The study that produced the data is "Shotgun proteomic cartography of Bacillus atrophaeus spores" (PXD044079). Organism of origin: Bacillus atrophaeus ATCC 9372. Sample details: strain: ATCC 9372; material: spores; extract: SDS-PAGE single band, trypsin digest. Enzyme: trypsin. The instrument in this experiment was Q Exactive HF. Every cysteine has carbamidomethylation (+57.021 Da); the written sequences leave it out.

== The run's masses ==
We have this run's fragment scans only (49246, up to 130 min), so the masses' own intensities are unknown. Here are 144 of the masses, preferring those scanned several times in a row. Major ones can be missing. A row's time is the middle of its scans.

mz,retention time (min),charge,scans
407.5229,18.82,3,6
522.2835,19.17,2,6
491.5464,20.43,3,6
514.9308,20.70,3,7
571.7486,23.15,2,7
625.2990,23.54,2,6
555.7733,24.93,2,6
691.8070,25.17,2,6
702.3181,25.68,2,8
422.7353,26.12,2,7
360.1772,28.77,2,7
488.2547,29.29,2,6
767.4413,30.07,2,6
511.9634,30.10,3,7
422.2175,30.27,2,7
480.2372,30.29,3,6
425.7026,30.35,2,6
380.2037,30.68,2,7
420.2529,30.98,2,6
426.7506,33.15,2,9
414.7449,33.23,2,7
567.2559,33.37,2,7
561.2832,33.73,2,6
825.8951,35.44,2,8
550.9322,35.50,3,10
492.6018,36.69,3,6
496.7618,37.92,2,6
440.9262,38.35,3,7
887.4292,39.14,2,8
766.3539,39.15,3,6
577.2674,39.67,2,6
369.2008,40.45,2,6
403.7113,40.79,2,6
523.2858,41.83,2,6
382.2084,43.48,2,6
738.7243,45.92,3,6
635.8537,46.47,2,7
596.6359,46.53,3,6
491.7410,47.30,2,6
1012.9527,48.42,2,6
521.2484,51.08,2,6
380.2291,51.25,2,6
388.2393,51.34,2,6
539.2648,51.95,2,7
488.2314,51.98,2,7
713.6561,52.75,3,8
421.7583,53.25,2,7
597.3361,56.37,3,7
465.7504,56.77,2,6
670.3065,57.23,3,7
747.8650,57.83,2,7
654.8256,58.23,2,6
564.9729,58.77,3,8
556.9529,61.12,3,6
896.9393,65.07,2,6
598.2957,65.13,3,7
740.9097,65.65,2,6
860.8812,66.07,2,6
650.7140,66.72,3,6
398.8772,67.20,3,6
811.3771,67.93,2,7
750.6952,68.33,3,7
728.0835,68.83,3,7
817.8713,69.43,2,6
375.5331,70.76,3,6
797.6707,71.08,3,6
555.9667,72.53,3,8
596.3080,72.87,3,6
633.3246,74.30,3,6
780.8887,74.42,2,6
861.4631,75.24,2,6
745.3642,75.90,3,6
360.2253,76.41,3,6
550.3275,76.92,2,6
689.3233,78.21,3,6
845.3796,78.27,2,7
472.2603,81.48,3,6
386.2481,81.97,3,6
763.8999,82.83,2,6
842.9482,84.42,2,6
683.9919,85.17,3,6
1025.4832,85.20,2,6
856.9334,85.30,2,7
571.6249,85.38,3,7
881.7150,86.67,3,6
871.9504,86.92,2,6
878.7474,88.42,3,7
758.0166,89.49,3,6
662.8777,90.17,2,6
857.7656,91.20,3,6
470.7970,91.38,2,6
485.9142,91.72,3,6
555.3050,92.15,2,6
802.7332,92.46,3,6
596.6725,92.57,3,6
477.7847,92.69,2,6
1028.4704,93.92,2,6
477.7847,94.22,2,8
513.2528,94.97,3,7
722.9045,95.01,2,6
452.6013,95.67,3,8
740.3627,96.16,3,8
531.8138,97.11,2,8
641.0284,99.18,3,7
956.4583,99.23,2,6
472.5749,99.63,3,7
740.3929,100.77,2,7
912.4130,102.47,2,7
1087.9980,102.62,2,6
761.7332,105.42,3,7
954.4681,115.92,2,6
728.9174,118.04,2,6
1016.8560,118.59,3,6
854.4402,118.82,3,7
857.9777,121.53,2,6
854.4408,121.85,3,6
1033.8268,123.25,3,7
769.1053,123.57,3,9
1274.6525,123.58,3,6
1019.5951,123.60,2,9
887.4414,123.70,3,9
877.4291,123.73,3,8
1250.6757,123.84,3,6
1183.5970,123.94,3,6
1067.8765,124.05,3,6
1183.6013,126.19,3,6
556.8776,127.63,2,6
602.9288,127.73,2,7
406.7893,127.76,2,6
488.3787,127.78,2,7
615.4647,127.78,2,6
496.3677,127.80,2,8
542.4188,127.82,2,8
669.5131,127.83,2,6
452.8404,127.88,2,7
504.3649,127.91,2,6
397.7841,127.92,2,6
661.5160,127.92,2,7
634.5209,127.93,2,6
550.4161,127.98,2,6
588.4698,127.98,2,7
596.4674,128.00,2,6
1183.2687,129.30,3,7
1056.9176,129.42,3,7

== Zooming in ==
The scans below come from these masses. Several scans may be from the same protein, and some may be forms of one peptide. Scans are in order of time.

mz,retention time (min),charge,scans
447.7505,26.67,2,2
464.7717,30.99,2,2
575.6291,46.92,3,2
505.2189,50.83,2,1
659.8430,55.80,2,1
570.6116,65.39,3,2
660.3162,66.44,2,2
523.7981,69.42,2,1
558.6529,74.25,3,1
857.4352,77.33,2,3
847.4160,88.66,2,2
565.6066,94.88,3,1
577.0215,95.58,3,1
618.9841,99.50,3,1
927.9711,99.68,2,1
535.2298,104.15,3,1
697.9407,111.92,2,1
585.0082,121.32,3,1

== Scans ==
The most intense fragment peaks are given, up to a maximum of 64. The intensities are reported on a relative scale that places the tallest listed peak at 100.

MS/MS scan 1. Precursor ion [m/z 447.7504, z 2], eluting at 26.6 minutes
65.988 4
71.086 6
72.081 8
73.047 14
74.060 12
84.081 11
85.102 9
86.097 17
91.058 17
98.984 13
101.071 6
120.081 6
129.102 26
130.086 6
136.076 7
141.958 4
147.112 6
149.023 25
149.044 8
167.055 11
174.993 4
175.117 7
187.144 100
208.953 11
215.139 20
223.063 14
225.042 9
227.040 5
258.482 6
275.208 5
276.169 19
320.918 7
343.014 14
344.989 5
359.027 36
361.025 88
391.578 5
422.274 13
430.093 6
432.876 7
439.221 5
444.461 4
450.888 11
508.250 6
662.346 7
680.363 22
Ions assigned: y1 at 147.112 | y2 at 275.208 | y3 at 422.274 | y5 at 680.363 | b2 at 215.139 | y1-H2O at 129.102 | y1-NH3 at 130.086 | y5-H2O at 662.346 | a1 at 74.060 | a2 at 187.144 | K-NH3 immonium at 84.081 | L/I immonium at 86.097 | F immonium at 120.081
ID: TLEEFKK
Conf.: confident

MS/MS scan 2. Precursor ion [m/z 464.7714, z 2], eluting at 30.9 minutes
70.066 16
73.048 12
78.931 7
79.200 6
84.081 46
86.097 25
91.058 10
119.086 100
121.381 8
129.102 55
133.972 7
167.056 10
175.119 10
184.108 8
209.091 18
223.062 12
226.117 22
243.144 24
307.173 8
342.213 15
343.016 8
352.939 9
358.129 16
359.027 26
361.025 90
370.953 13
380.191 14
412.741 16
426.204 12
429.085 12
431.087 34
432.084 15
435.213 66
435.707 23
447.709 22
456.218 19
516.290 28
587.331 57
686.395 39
Ions assigned: y1 at 175.119 | y4 at 516.290 | y5 at 587.331 | y6 at 686.395 | b2 at 243.144 | b3 at 342.213 | b2-NH3 at 226.117 | P immonium at 70.066 | K-NH3 immonium at 84.081
ID: NKVAPPFR
Conf.: confident

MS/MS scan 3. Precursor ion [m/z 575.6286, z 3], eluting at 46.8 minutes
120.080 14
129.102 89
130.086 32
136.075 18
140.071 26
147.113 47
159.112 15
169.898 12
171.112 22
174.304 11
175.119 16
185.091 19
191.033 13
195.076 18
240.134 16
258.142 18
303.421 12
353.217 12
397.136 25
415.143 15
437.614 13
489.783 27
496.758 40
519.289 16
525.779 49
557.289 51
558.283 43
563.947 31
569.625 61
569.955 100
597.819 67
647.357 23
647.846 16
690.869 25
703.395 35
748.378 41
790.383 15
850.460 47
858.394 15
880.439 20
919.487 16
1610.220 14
Ions assigned: y1 at 147.113 | y6 at 703.395 | y7 at 850.460 | y8(2+) at 489.783 | y10(2+) at 597.819 | y11(2+) at 647.357 | y12(2+) at 690.869 | y13(2+) at 748.378 | y1-H2O at 129.102 | y1-NH3 at 130.086 | y2-H2O at 258.142 | y5-H2O at 557.289 | b4-NH3 at 415.143 | p-H2O(3+) at 569.625 | p-NH3(3+) at 569.955 | int GL at 171.112 | F immonium at 120.080
ID: QTDSVSEKFKEGLEK
Conf.: confident

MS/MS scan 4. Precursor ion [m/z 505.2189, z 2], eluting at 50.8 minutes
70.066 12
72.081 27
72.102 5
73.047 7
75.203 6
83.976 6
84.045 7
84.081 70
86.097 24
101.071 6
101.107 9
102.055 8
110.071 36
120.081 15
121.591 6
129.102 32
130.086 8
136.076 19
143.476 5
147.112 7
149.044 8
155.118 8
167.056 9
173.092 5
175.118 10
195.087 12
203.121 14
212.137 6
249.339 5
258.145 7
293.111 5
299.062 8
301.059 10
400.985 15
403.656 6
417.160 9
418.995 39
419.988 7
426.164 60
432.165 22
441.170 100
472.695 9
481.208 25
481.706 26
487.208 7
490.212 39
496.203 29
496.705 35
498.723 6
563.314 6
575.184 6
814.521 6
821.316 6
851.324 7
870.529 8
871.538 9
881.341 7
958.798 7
Ions assigned: -
ID: no reliable match

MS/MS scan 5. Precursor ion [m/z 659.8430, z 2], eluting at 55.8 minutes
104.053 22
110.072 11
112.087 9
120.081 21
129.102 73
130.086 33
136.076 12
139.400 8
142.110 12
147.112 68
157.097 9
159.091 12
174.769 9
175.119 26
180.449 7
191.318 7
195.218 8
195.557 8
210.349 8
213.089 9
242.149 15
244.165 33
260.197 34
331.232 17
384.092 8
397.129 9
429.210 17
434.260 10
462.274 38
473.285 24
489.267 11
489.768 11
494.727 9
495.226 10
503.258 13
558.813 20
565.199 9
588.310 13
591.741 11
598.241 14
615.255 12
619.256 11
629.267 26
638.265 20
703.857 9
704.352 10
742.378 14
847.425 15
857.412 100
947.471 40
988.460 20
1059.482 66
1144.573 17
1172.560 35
Ions assigned: y1 at 147.112 | y2 at 260.197 | y3 at 331.232 | y4 at 462.274 | y10(2+) at 558.813 | b7 at 742.378 | b8 at 857.412 | b8(2+) at 429.210 | b9 at 988.460 | b9(2+) at 494.727 | b10 at 1059.482 | b11 at 1172.560 | y1-H2O at 129.102 | y1-NH3 at 130.086 | a11 at 1144.573 | M immonium at 104.053 | R-NH3 immonium at 112.087 | b9(2+) M+1 at 495.226
ID: SDRQAALDMALK
Conf.: confident

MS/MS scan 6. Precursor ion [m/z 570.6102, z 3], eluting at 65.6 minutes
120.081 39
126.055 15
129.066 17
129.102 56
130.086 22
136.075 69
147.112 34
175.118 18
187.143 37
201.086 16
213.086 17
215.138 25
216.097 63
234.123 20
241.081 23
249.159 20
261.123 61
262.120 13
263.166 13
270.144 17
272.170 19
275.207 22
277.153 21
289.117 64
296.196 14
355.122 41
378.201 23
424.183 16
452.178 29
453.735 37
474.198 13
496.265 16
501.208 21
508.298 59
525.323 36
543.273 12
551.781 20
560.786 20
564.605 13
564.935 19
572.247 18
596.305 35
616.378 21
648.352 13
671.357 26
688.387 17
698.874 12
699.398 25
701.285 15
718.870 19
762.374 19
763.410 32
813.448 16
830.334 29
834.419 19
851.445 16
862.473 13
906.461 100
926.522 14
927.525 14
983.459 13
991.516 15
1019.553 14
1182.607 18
Ions assigned: y1 at 147.112 | y2 at 275.207 | y5 at 616.378 | y6 at 763.410 | y7 at 862.473 | y8 at 991.516 | y8(2+) at 496.265 | y9(2+) at 560.786 | y10(2+) at 596.305 | y1-H2O at 129.102 | y1-NH3 at 130.086 | y8-CH4SO at 927.525 | y9-H2O(2+) at 551.781 | b2-NH3 at 241.081 | b3-NH3 at 355.122 | b4-H2O at 501.208 | b5-H2O at 572.247 | b6-H2O at 701.285 | b7-H2O at 830.334 | p-H2O(3+) at 564.605 | p-NH3(3+) at 564.935 | F immonium at 120.081
ID: QENFAEEVM[Oxidation]NQVKK
Conf.: confident

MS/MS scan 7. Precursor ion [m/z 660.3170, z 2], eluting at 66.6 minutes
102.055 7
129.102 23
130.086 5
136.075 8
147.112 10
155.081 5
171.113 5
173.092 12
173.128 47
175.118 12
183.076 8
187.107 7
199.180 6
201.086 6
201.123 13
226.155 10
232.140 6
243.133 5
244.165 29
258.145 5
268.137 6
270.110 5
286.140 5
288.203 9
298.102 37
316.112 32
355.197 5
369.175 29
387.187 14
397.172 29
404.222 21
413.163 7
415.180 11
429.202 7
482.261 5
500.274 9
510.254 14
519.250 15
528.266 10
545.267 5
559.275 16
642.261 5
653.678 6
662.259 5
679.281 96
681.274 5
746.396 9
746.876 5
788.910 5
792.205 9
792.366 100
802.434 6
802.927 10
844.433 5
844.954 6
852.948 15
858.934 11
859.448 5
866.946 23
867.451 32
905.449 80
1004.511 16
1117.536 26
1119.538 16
Ions assigned: y1 at 175.118 | y2 at 232.140 | y4 at 404.222 | y5 at 519.250 | y6 at 679.281 | y7 at 792.366 | y8 at 905.449 | y9 at 1004.511 | y10 at 1119.538 | b2 at 201.086 | b3 at 316.112 | b4 at 415.180 | b5 at 528.266 | y6-NH3 at 662.259 | b2-H2O at 183.076 | b3-H2O at 298.102 | b4-H2O at 397.172 | b5-H2O at 510.254 | a1 at 102.055 | a2 at 173.092 | a4 at 387.187 | int ADV at 286.140
ID: EADVLICDTAGR
Conf.: confident

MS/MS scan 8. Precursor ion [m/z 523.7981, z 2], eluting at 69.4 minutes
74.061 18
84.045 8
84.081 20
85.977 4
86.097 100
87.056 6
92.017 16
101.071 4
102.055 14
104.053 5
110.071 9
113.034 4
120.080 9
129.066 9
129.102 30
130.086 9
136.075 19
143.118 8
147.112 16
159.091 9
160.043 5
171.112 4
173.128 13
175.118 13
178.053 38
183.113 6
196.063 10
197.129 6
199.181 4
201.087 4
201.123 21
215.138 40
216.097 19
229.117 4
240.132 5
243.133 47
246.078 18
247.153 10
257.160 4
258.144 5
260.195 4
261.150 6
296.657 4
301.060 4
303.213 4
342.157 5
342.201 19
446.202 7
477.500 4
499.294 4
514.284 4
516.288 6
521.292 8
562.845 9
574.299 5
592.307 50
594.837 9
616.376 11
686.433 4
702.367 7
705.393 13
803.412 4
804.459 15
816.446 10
Ions assigned: y1 at 147.112 | y5 at 592.307 | y5(2+) at 296.657 | y6 at 705.393 | y7 at 804.459 | b2 at 243.133 | b3 at 342.201 | y1-H2O at 129.102 | y1-NH3 at 130.086 | y2-H2O at 257.160 | y2-NH3 at 258.144 | a2 at 215.138 | int EV-CO at 201.123 | int EV at 229.117 | int PGYQ at 446.202 | E-H2O immonium at 84.045 | K-NH3 immonium at 84.081 | L/I immonium at 86.097 | Q immonium at 101.071 | E immonium at 102.055 | Y immonium at 136.075
ID: LEVLPGYQK
Conf.: confident

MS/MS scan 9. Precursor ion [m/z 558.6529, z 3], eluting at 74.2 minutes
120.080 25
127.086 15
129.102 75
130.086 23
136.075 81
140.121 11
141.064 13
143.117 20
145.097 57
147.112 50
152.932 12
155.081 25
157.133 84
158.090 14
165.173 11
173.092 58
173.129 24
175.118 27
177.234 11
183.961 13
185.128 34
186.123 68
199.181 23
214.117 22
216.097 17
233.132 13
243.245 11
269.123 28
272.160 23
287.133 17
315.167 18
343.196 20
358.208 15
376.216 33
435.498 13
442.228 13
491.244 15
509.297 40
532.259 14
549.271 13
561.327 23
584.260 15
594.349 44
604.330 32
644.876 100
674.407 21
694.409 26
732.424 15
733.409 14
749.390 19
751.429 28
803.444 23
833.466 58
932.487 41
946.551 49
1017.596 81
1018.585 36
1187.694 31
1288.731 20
Ions assigned: y1 at 147.112 | y4 at 376.216 | y5 at 491.244 | y6 at 604.330 | y7 at 732.424 | y8 at 833.466 | y9 at 946.551 | y10 at 1017.596 | y10(2+) at 509.297 | y12 at 1187.694 | y12(2+) at 594.349 | y13 at 1288.731 | y13(2+) at 644.876 | y14(2+) at 694.409 | y15(2+) at 751.429 | b2 at 173.092 | b3 at 287.133 | y1-H2O at 129.102 | y1-NH3 at 130.086 | y4-H2O at 358.208 | b2-H2O at 155.081 | b3-H2O at 269.123 | a2 at 145.097 | int IA-CO at 157.133 | int IA at 185.128 | int NV-CO at 186.123 | int NV at 214.117 | int TN at 216.097 | int TGI at 272.160 | int TNV at 315.167 | int TGIA at 343.196
ID: ATNVTGIALTKLDGTAK
Conf.: confident

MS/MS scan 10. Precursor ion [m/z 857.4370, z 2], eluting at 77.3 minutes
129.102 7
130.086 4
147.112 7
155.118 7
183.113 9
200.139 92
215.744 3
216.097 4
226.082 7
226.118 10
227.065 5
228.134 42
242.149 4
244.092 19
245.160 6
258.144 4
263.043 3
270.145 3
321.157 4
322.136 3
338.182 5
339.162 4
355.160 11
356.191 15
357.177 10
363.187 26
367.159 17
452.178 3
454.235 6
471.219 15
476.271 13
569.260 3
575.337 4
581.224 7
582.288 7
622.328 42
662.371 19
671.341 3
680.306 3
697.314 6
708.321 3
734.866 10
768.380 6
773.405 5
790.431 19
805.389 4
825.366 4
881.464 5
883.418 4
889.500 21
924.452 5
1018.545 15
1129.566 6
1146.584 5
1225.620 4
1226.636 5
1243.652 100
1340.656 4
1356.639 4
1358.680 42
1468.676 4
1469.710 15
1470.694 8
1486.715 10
Ions assigned: y1 at 147.112 | y3 at 363.187 | y4 at 476.271 | y5 at 575.337 | y6 at 662.371 | y7 at 790.431 | y8 at 889.500 | y9 at 1018.545 | y10 at 1146.584 | y11 at 1243.652 | y11(2+) at 622.328 | y12 at 1358.680 | y13 at 1486.715 | b2 at 228.134 | b3 at 356.191 | b4 at 471.219 | b7 at 825.366 | b8 at 924.452 | y1-H2O at 129.102 | y1-NH3 at 130.086 | y2-H2O at 258.144 | y7-NH3 at 773.405 | y10-NH3 at 1129.566 | y11-NH3 at 1226.636 | y12-H2O at 1340.656 | y13-NH3 at 1469.710 | y13-H2O(2+) at 734.866 | b3-H2O at 338.182 | b3-NH3 at 339.162 | a2 at 200.139 | int QS at 216.097 | int PQ at 226.118 | int IQ at 242.149 | int QD at 244.092 | int PQE at 355.160 | int IQD at 357.177 | int PQEVQ at 582.288
ID: NIQDPQEVQSVISEK
Conf.: confident

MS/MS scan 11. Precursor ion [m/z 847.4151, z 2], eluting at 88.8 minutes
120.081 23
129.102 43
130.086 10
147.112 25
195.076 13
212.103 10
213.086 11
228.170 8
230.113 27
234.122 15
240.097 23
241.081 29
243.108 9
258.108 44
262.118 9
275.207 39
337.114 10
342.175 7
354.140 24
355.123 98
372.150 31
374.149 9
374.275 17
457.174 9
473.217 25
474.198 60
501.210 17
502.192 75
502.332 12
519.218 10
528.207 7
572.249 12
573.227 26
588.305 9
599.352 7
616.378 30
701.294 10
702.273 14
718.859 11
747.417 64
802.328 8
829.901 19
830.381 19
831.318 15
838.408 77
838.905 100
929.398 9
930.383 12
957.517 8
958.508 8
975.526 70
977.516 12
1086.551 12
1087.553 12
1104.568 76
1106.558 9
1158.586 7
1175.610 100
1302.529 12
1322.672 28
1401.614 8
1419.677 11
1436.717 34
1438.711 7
Compared with scan 6, this peptide measures about 15.99 Da lighter. The peaks in common include scan 6's y1, y2 and y5. Shifted by that mass, divided by the ion's charge: that scan's y6 to 747.417, y8 to 975.526, y10(2+) to 588.305.
Ions assigned: y1 at 147.112 | y2 at 275.207 | y3 at 374.275 | y4 at 502.332 | y5 at 616.378 | y6 at 747.417 | y8 at 975.526 | y9 at 1104.568 | y10 at 1175.610 | y10(2+) at 588.305 | y11 at 1322.672 | y12 at 1436.717 | y12(2+) at 718.859 | b2 at 258.108 | b3 at 372.150 | b4 at 519.218 | y1-H2O at 129.102 | y1-NH3 at 130.086 | y5-NH3 at 599.352 | y8-H2O at 957.517 | y8-NH3 at 958.508 | y9-H2O at 1086.551 | y10-NH3 at 1158.586 | y12-NH3 at 1419.677 | b2-H2O at 240.097 | b2-NH3 at 241.081 | b3-H2O at 354.140 | b3-NH3 at 355.123 | b4-H2O at 501.210 | b4-NH3 at 502.192 | b5-H2O at 572.249 | b5-NH3 at 573.227 | b6-NH3 at 702.273 | b7-NH3 at 831.318 | b8-H2O at 929.398 | b8-NH3 at 930.383 | b11-H2O at 1302.529 | b12-H2O at 1401.614 | a2 at 230.113 | p-H2O(2+) at 838.408 | p-NH3(2+) at 838.905 | int VK at 228.170 | int NF-CO at 234.122 | int NQ at 243.108 | int NF at 262.118 | int NQV at 342.175 | int MNQ at 374.149 | int VMNQ at 473.217 | int EVMN at 474.198 | F immonium at 120.081 | y9-H2O M+1 at 1087.553
ID: QENFAEEVMNQVKK
Conf.: confident

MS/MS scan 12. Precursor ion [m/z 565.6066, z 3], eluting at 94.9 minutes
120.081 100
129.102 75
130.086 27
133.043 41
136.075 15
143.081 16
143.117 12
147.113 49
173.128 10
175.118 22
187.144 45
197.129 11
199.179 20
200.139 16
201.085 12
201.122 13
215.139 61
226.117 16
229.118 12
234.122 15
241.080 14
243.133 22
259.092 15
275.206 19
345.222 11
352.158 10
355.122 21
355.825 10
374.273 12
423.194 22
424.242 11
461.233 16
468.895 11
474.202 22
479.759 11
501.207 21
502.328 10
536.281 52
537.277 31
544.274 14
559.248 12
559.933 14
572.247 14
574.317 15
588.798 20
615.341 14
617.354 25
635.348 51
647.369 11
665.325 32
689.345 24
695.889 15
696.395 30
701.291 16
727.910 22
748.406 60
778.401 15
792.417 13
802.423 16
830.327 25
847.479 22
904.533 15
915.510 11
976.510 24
Against scan 11, the neutral mass is about 0.98 Da heavier. Recurring here: scan 11's y1, y2, y3 and y4. Shifted by that mass, divided by the ion's charge: that scan's y5 to 617.354, y6 to 748.406, y8 to 976.510, y10(2+) to 588.798.
Ions assigned: y1 at 147.113 | y2 at 275.206 | y3 at 374.273 | y4 at 502.328 | y5 at 617.354 | y6 at 748.406 | y7 at 847.479 | y7(2+) at 424.242 | y8 at 976.510 | y10(2+) at 588.798 | y1-H2O at 129.102 | y1-NH3 at 130.086 | y8-H2O(2+) at 479.759 | y9-H2O(2+) at 544.274 | b2-NH3 at 241.080 | b3-NH3 at 355.122 | b4-H2O at 501.207 | b5-H2O at 572.247 | b6-H2O at 701.291 | b7-H2O at 830.327 | p-NH3(3+) at 559.933 | int VMN[Deamidated]Q at 474.202 | F immonium at 120.081
ID: QENFAEEVMN[Deamidated]QVKK
Conf.: fairly confident

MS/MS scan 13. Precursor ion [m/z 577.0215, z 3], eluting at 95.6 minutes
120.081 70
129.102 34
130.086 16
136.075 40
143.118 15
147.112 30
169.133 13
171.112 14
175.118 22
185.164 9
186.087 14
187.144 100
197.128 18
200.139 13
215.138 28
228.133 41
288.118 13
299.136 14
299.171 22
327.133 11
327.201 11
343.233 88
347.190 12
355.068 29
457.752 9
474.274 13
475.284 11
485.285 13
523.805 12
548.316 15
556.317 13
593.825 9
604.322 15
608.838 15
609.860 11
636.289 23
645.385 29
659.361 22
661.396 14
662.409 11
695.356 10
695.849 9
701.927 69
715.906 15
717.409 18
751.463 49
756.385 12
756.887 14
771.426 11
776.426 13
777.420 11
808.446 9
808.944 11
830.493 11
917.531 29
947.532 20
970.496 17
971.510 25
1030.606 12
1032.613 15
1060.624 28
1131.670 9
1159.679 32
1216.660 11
Ions assigned: y1 at 147.112 | y3 at 343.233 | y10(2+) at 609.860 | y11(2+) at 645.385 | y12(2+) at 701.927 | y13(2+) at 751.463 | b3 at 228.133 | b4 at 327.201 | y1-H2O at 129.102 | y1-NH3 at 130.086 | a3 at 200.139
ID: GGIVLAIRNELHIPVK
Conf.: fairly confident
Looks chimeric with: LGQLTGELSLIEKAEK (3+, m/z 577.00): b2 at 171.112 | b3 at 299.171 | y3 at 347.190 | y4 at 475.284 | y6 at 717.409 | y7 at 830.493 | y8 at 917.531 | y9 at 1030.606

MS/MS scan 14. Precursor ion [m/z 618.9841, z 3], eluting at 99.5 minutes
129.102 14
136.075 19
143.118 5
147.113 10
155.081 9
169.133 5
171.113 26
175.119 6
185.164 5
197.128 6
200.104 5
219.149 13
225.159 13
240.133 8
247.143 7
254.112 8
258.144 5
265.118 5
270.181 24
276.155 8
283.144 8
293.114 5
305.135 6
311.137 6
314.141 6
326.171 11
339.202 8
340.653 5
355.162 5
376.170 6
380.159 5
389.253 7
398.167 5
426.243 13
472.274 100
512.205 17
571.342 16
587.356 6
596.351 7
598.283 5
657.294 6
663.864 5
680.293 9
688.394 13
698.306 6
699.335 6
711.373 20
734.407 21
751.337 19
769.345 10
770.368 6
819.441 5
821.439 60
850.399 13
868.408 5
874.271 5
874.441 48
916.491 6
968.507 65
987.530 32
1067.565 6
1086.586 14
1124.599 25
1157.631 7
Ions assigned: y1 at 147.113 | y4 at 426.243 | y6 at 596.351 | y7 at 711.373 | y8 at 874.441 | y9 at 987.530 | y10 at 1086.586 | y11 at 1157.631 | b2 at 200.104 | b8 at 698.306 | b9 at 769.345 | b10 at 868.408 | y1-H2O at 129.102 | b3-NH3 at 254.112 | b4-NH3 at 311.137 | b5-NH3 at 398.167 | b6-H2O at 512.205 | b8-H2O at 680.293 | b9-H2O at 751.337 | b10-H2O at 850.399 | int PAA at 240.133 | int PAAV at 339.202 | int DPAA at 355.162 | Y immonium at 136.075
ID: QAAGSDPAAVIYDAVHAAK
Conf.: confident
Looks chimeric with: IGVFSYVPVEK (2+, m/z 619.35): b2 at 171.113 | b3 at 270.181 | y2 at 276.155 | y4 at 472.274 | y5 at 571.342 | y6 at 734.407 | y7 at 821.439 | y8 at 968.507 | y10 at 1124.599

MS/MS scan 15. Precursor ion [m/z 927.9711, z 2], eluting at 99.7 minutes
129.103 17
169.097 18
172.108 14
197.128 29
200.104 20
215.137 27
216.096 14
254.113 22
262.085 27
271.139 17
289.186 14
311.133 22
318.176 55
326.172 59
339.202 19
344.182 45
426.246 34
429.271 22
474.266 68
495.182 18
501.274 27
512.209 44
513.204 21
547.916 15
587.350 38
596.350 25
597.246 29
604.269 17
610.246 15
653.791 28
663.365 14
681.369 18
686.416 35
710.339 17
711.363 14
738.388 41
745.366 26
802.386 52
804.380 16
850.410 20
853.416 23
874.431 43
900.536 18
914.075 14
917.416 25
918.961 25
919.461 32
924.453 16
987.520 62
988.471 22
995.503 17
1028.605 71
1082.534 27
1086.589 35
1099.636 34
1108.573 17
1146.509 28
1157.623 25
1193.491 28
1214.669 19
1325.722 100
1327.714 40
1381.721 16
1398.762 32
Same neutral mass as scan 14, at another charge and at about the same time. Shared peaks include scan 14's b2, y4, y6, y8, y9, y10 and y11.
Ions assigned: y3 at 289.186 | y4 at 426.246 | y6 at 596.350 | y8 at 874.431 | y9 at 987.520 | y10 at 1086.589 | y11 at 1157.623 | y13 at 1325.722 | y13(2+) at 663.365 | b2 at 200.104 | b3 at 271.139 | y1-H2O at 129.103 | b3-NH3 at 254.113 | b4-NH3 at 311.133 | b6-H2O at 512.209 | b7-NH3 at 610.246 | b10-H2O at 850.410 | a2 at 172.108 | p-H2O(2+) at 918.961 | p-NH3(2+) at 919.461 | int AGS at 216.096 | int PAAV at 339.202
ID: QAAGSDPAAVIYDAVHAAK
Conf.: confident

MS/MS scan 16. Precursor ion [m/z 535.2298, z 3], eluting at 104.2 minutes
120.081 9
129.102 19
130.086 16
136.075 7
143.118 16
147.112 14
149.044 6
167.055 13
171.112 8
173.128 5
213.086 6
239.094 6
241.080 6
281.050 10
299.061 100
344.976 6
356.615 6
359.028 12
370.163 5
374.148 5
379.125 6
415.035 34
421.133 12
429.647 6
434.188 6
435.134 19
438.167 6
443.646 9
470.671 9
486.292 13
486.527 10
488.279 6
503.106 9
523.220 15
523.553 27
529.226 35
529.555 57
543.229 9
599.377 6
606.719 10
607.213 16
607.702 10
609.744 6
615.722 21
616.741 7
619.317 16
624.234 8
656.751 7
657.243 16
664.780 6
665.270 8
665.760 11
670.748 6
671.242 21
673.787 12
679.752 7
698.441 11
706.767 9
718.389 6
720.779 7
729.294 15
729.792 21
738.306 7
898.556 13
Against scan 11, this peptide measures about 90.15 Da lighter. The peaks in common include that scan's y1. Shifted by that mass, divided by the ion's charge: that scan's y10(2+) to 543.229 (y9(2+) here), y12(2+) to 673.787 (y11(2+) here).
Ions assigned: y1 at 147.112 | y4 at 488.279 | y5 at 619.317 | y6 at 718.389 | y9(2+) at 543.229 | y11(2+) at 673.787 | y12(2+) at 738.306 | y1-H2O at 129.102 | y1-NH3 at 130.086 | y11-H2O(2+) at 664.780 | y11-NH3(2+) at 665.270 | y12-H2O(2+) at 729.294 | y12-NH3(2+) at 729.792 | b2-NH3 at 241.080 | p-H2O(3+) at 529.226 | p-NH3(3+) at 529.555 | int MNQ at 374.148 | F immonium at 120.081
ID: QENFAEEVMNQVK with a calcium ion in place of two protons (+37.947 Da); the site is not settled
Conf.: fairly confident

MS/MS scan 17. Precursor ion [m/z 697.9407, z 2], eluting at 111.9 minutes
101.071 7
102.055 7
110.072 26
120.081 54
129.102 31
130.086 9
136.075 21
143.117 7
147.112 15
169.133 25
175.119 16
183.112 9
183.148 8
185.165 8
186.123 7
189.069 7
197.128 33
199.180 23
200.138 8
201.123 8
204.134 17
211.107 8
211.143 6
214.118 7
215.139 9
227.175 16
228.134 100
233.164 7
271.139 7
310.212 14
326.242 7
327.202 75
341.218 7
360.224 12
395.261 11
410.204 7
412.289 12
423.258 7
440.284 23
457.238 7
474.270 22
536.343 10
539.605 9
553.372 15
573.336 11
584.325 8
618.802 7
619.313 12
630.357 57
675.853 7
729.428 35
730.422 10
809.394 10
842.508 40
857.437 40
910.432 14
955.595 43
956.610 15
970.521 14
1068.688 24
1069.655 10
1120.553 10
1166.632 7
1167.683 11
Ions assigned: y1 at 147.112 | y2 at 204.134 | y4 at 360.224 | y5 at 474.270 | y6 at 573.336 | y7 at 630.357 | y8 at 729.428 | y9 at 842.508 | y10 at 955.595 | y11 at 1068.688 | b2 at 228.134 | b3 at 327.202 | b4 at 440.284 | b5 at 553.372 | y1-H2O at 129.102 | y1-NH3 at 130.086 | y2-H2O at 186.123 | y5-NH3 at 457.238 | b2-NH3 at 211.107 | b4-NH3 at 423.258 | b5-NH3 at 536.343 | a2 at 200.138 | a4 at 412.289 | int IL-CO at 199.180 | int NV at 214.118 | int IL at 227.175 | int GVN at 271.139 | int VIL at 326.242
ID: LNVILLVGVNGVGK
Conf.: confident

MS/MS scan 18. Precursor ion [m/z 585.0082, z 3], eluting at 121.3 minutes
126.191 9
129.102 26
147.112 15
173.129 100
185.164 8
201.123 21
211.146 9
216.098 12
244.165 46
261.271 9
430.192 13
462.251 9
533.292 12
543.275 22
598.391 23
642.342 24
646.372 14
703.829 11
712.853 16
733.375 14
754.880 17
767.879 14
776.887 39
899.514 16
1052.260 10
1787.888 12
Ions assigned: y1 at 147.112 | y2 at 244.165 | y6 at 598.391 | y9 at 899.514 | b3 at 216.098 | b5 at 430.192 | b6 at 543.275 | b7 at 642.342 | y1-H2O at 129.102
ID: SGAVDIVVIDSVAALVPK
Conf.: fairly confident

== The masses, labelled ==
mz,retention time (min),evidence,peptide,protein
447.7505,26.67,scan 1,TLEEFKK,Uncharacterized N-acetyltransferase BATR1942_05340 (A0ABM5LVW8)
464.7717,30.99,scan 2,NKVAPPFR,recA
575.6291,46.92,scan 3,QTDSVSEKFKEGLEK,ftsY
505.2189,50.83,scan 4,unassigned,-
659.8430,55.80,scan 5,SDRQAALDMALK,recA
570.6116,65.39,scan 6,QENFAEEVM[Oxidation]NQVKK,tsf
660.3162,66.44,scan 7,EADVLICDTAGR,ftsY
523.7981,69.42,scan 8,LEVLPGYQK,Uncharacterized N-acetyltransferase BATR1942_05340 (A0ABM5LVW8)
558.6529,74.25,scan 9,ATNVTGIALTKLDGTAK,ftsY
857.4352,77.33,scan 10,NIQDPQEVQSVISEK,ftsY
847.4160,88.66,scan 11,QENFAEEVMNQVKK,tsf
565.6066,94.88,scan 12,QENFAEEVMN[Deamidated]QVKK,tsf
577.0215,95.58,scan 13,GGIVLAIRNELHIPVK,ftsY
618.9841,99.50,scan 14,QAAGSDPAAVIYDAVHAAK,ftsY
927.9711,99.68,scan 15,QAAGSDPAAVIYDAVHAAK,ftsY
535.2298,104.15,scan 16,QENFAEEVMNQVK with a calcium ion in place of two protons (+37.947 Da); the site is not settled,tsf
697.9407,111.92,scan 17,LNVILLVGVNGVGK,ftsY
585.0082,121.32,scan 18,SGAVDIVVIDSVAALVPK,recA

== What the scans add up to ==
- Scans 1 and 8: 2 peptides of Uncharacterized N-acetyltransferase BATR1942_05340 (BATR1942_05340, A0ABM5LVW8). These scans cover residues 13-19 and 85-93 of its 160 residues.
- Scans 2, 5 and 18: 3 peptides of Protein RecA (recA, A0ABM5LWG4). These scans cover residues 2-13, 133-150 and 247-254 of its 347 residues.
- Scans 3, 7, 9, 10, 13, 14, 15 and 17: 7 peptides of Signal recognition particle receptor FtsY (ftsY, A0ABM5LWI3). These scans cover residues 14-28, 84-98, 120-133, 181-199, 202-213 and 264-296 of its 329 residues.
- Scans 6, 11, 12 and 16: 2 peptides of Elongation factor Ts (tsf, A0ABM5LWE4). These scans cover residues 280-293 of its 293 residues.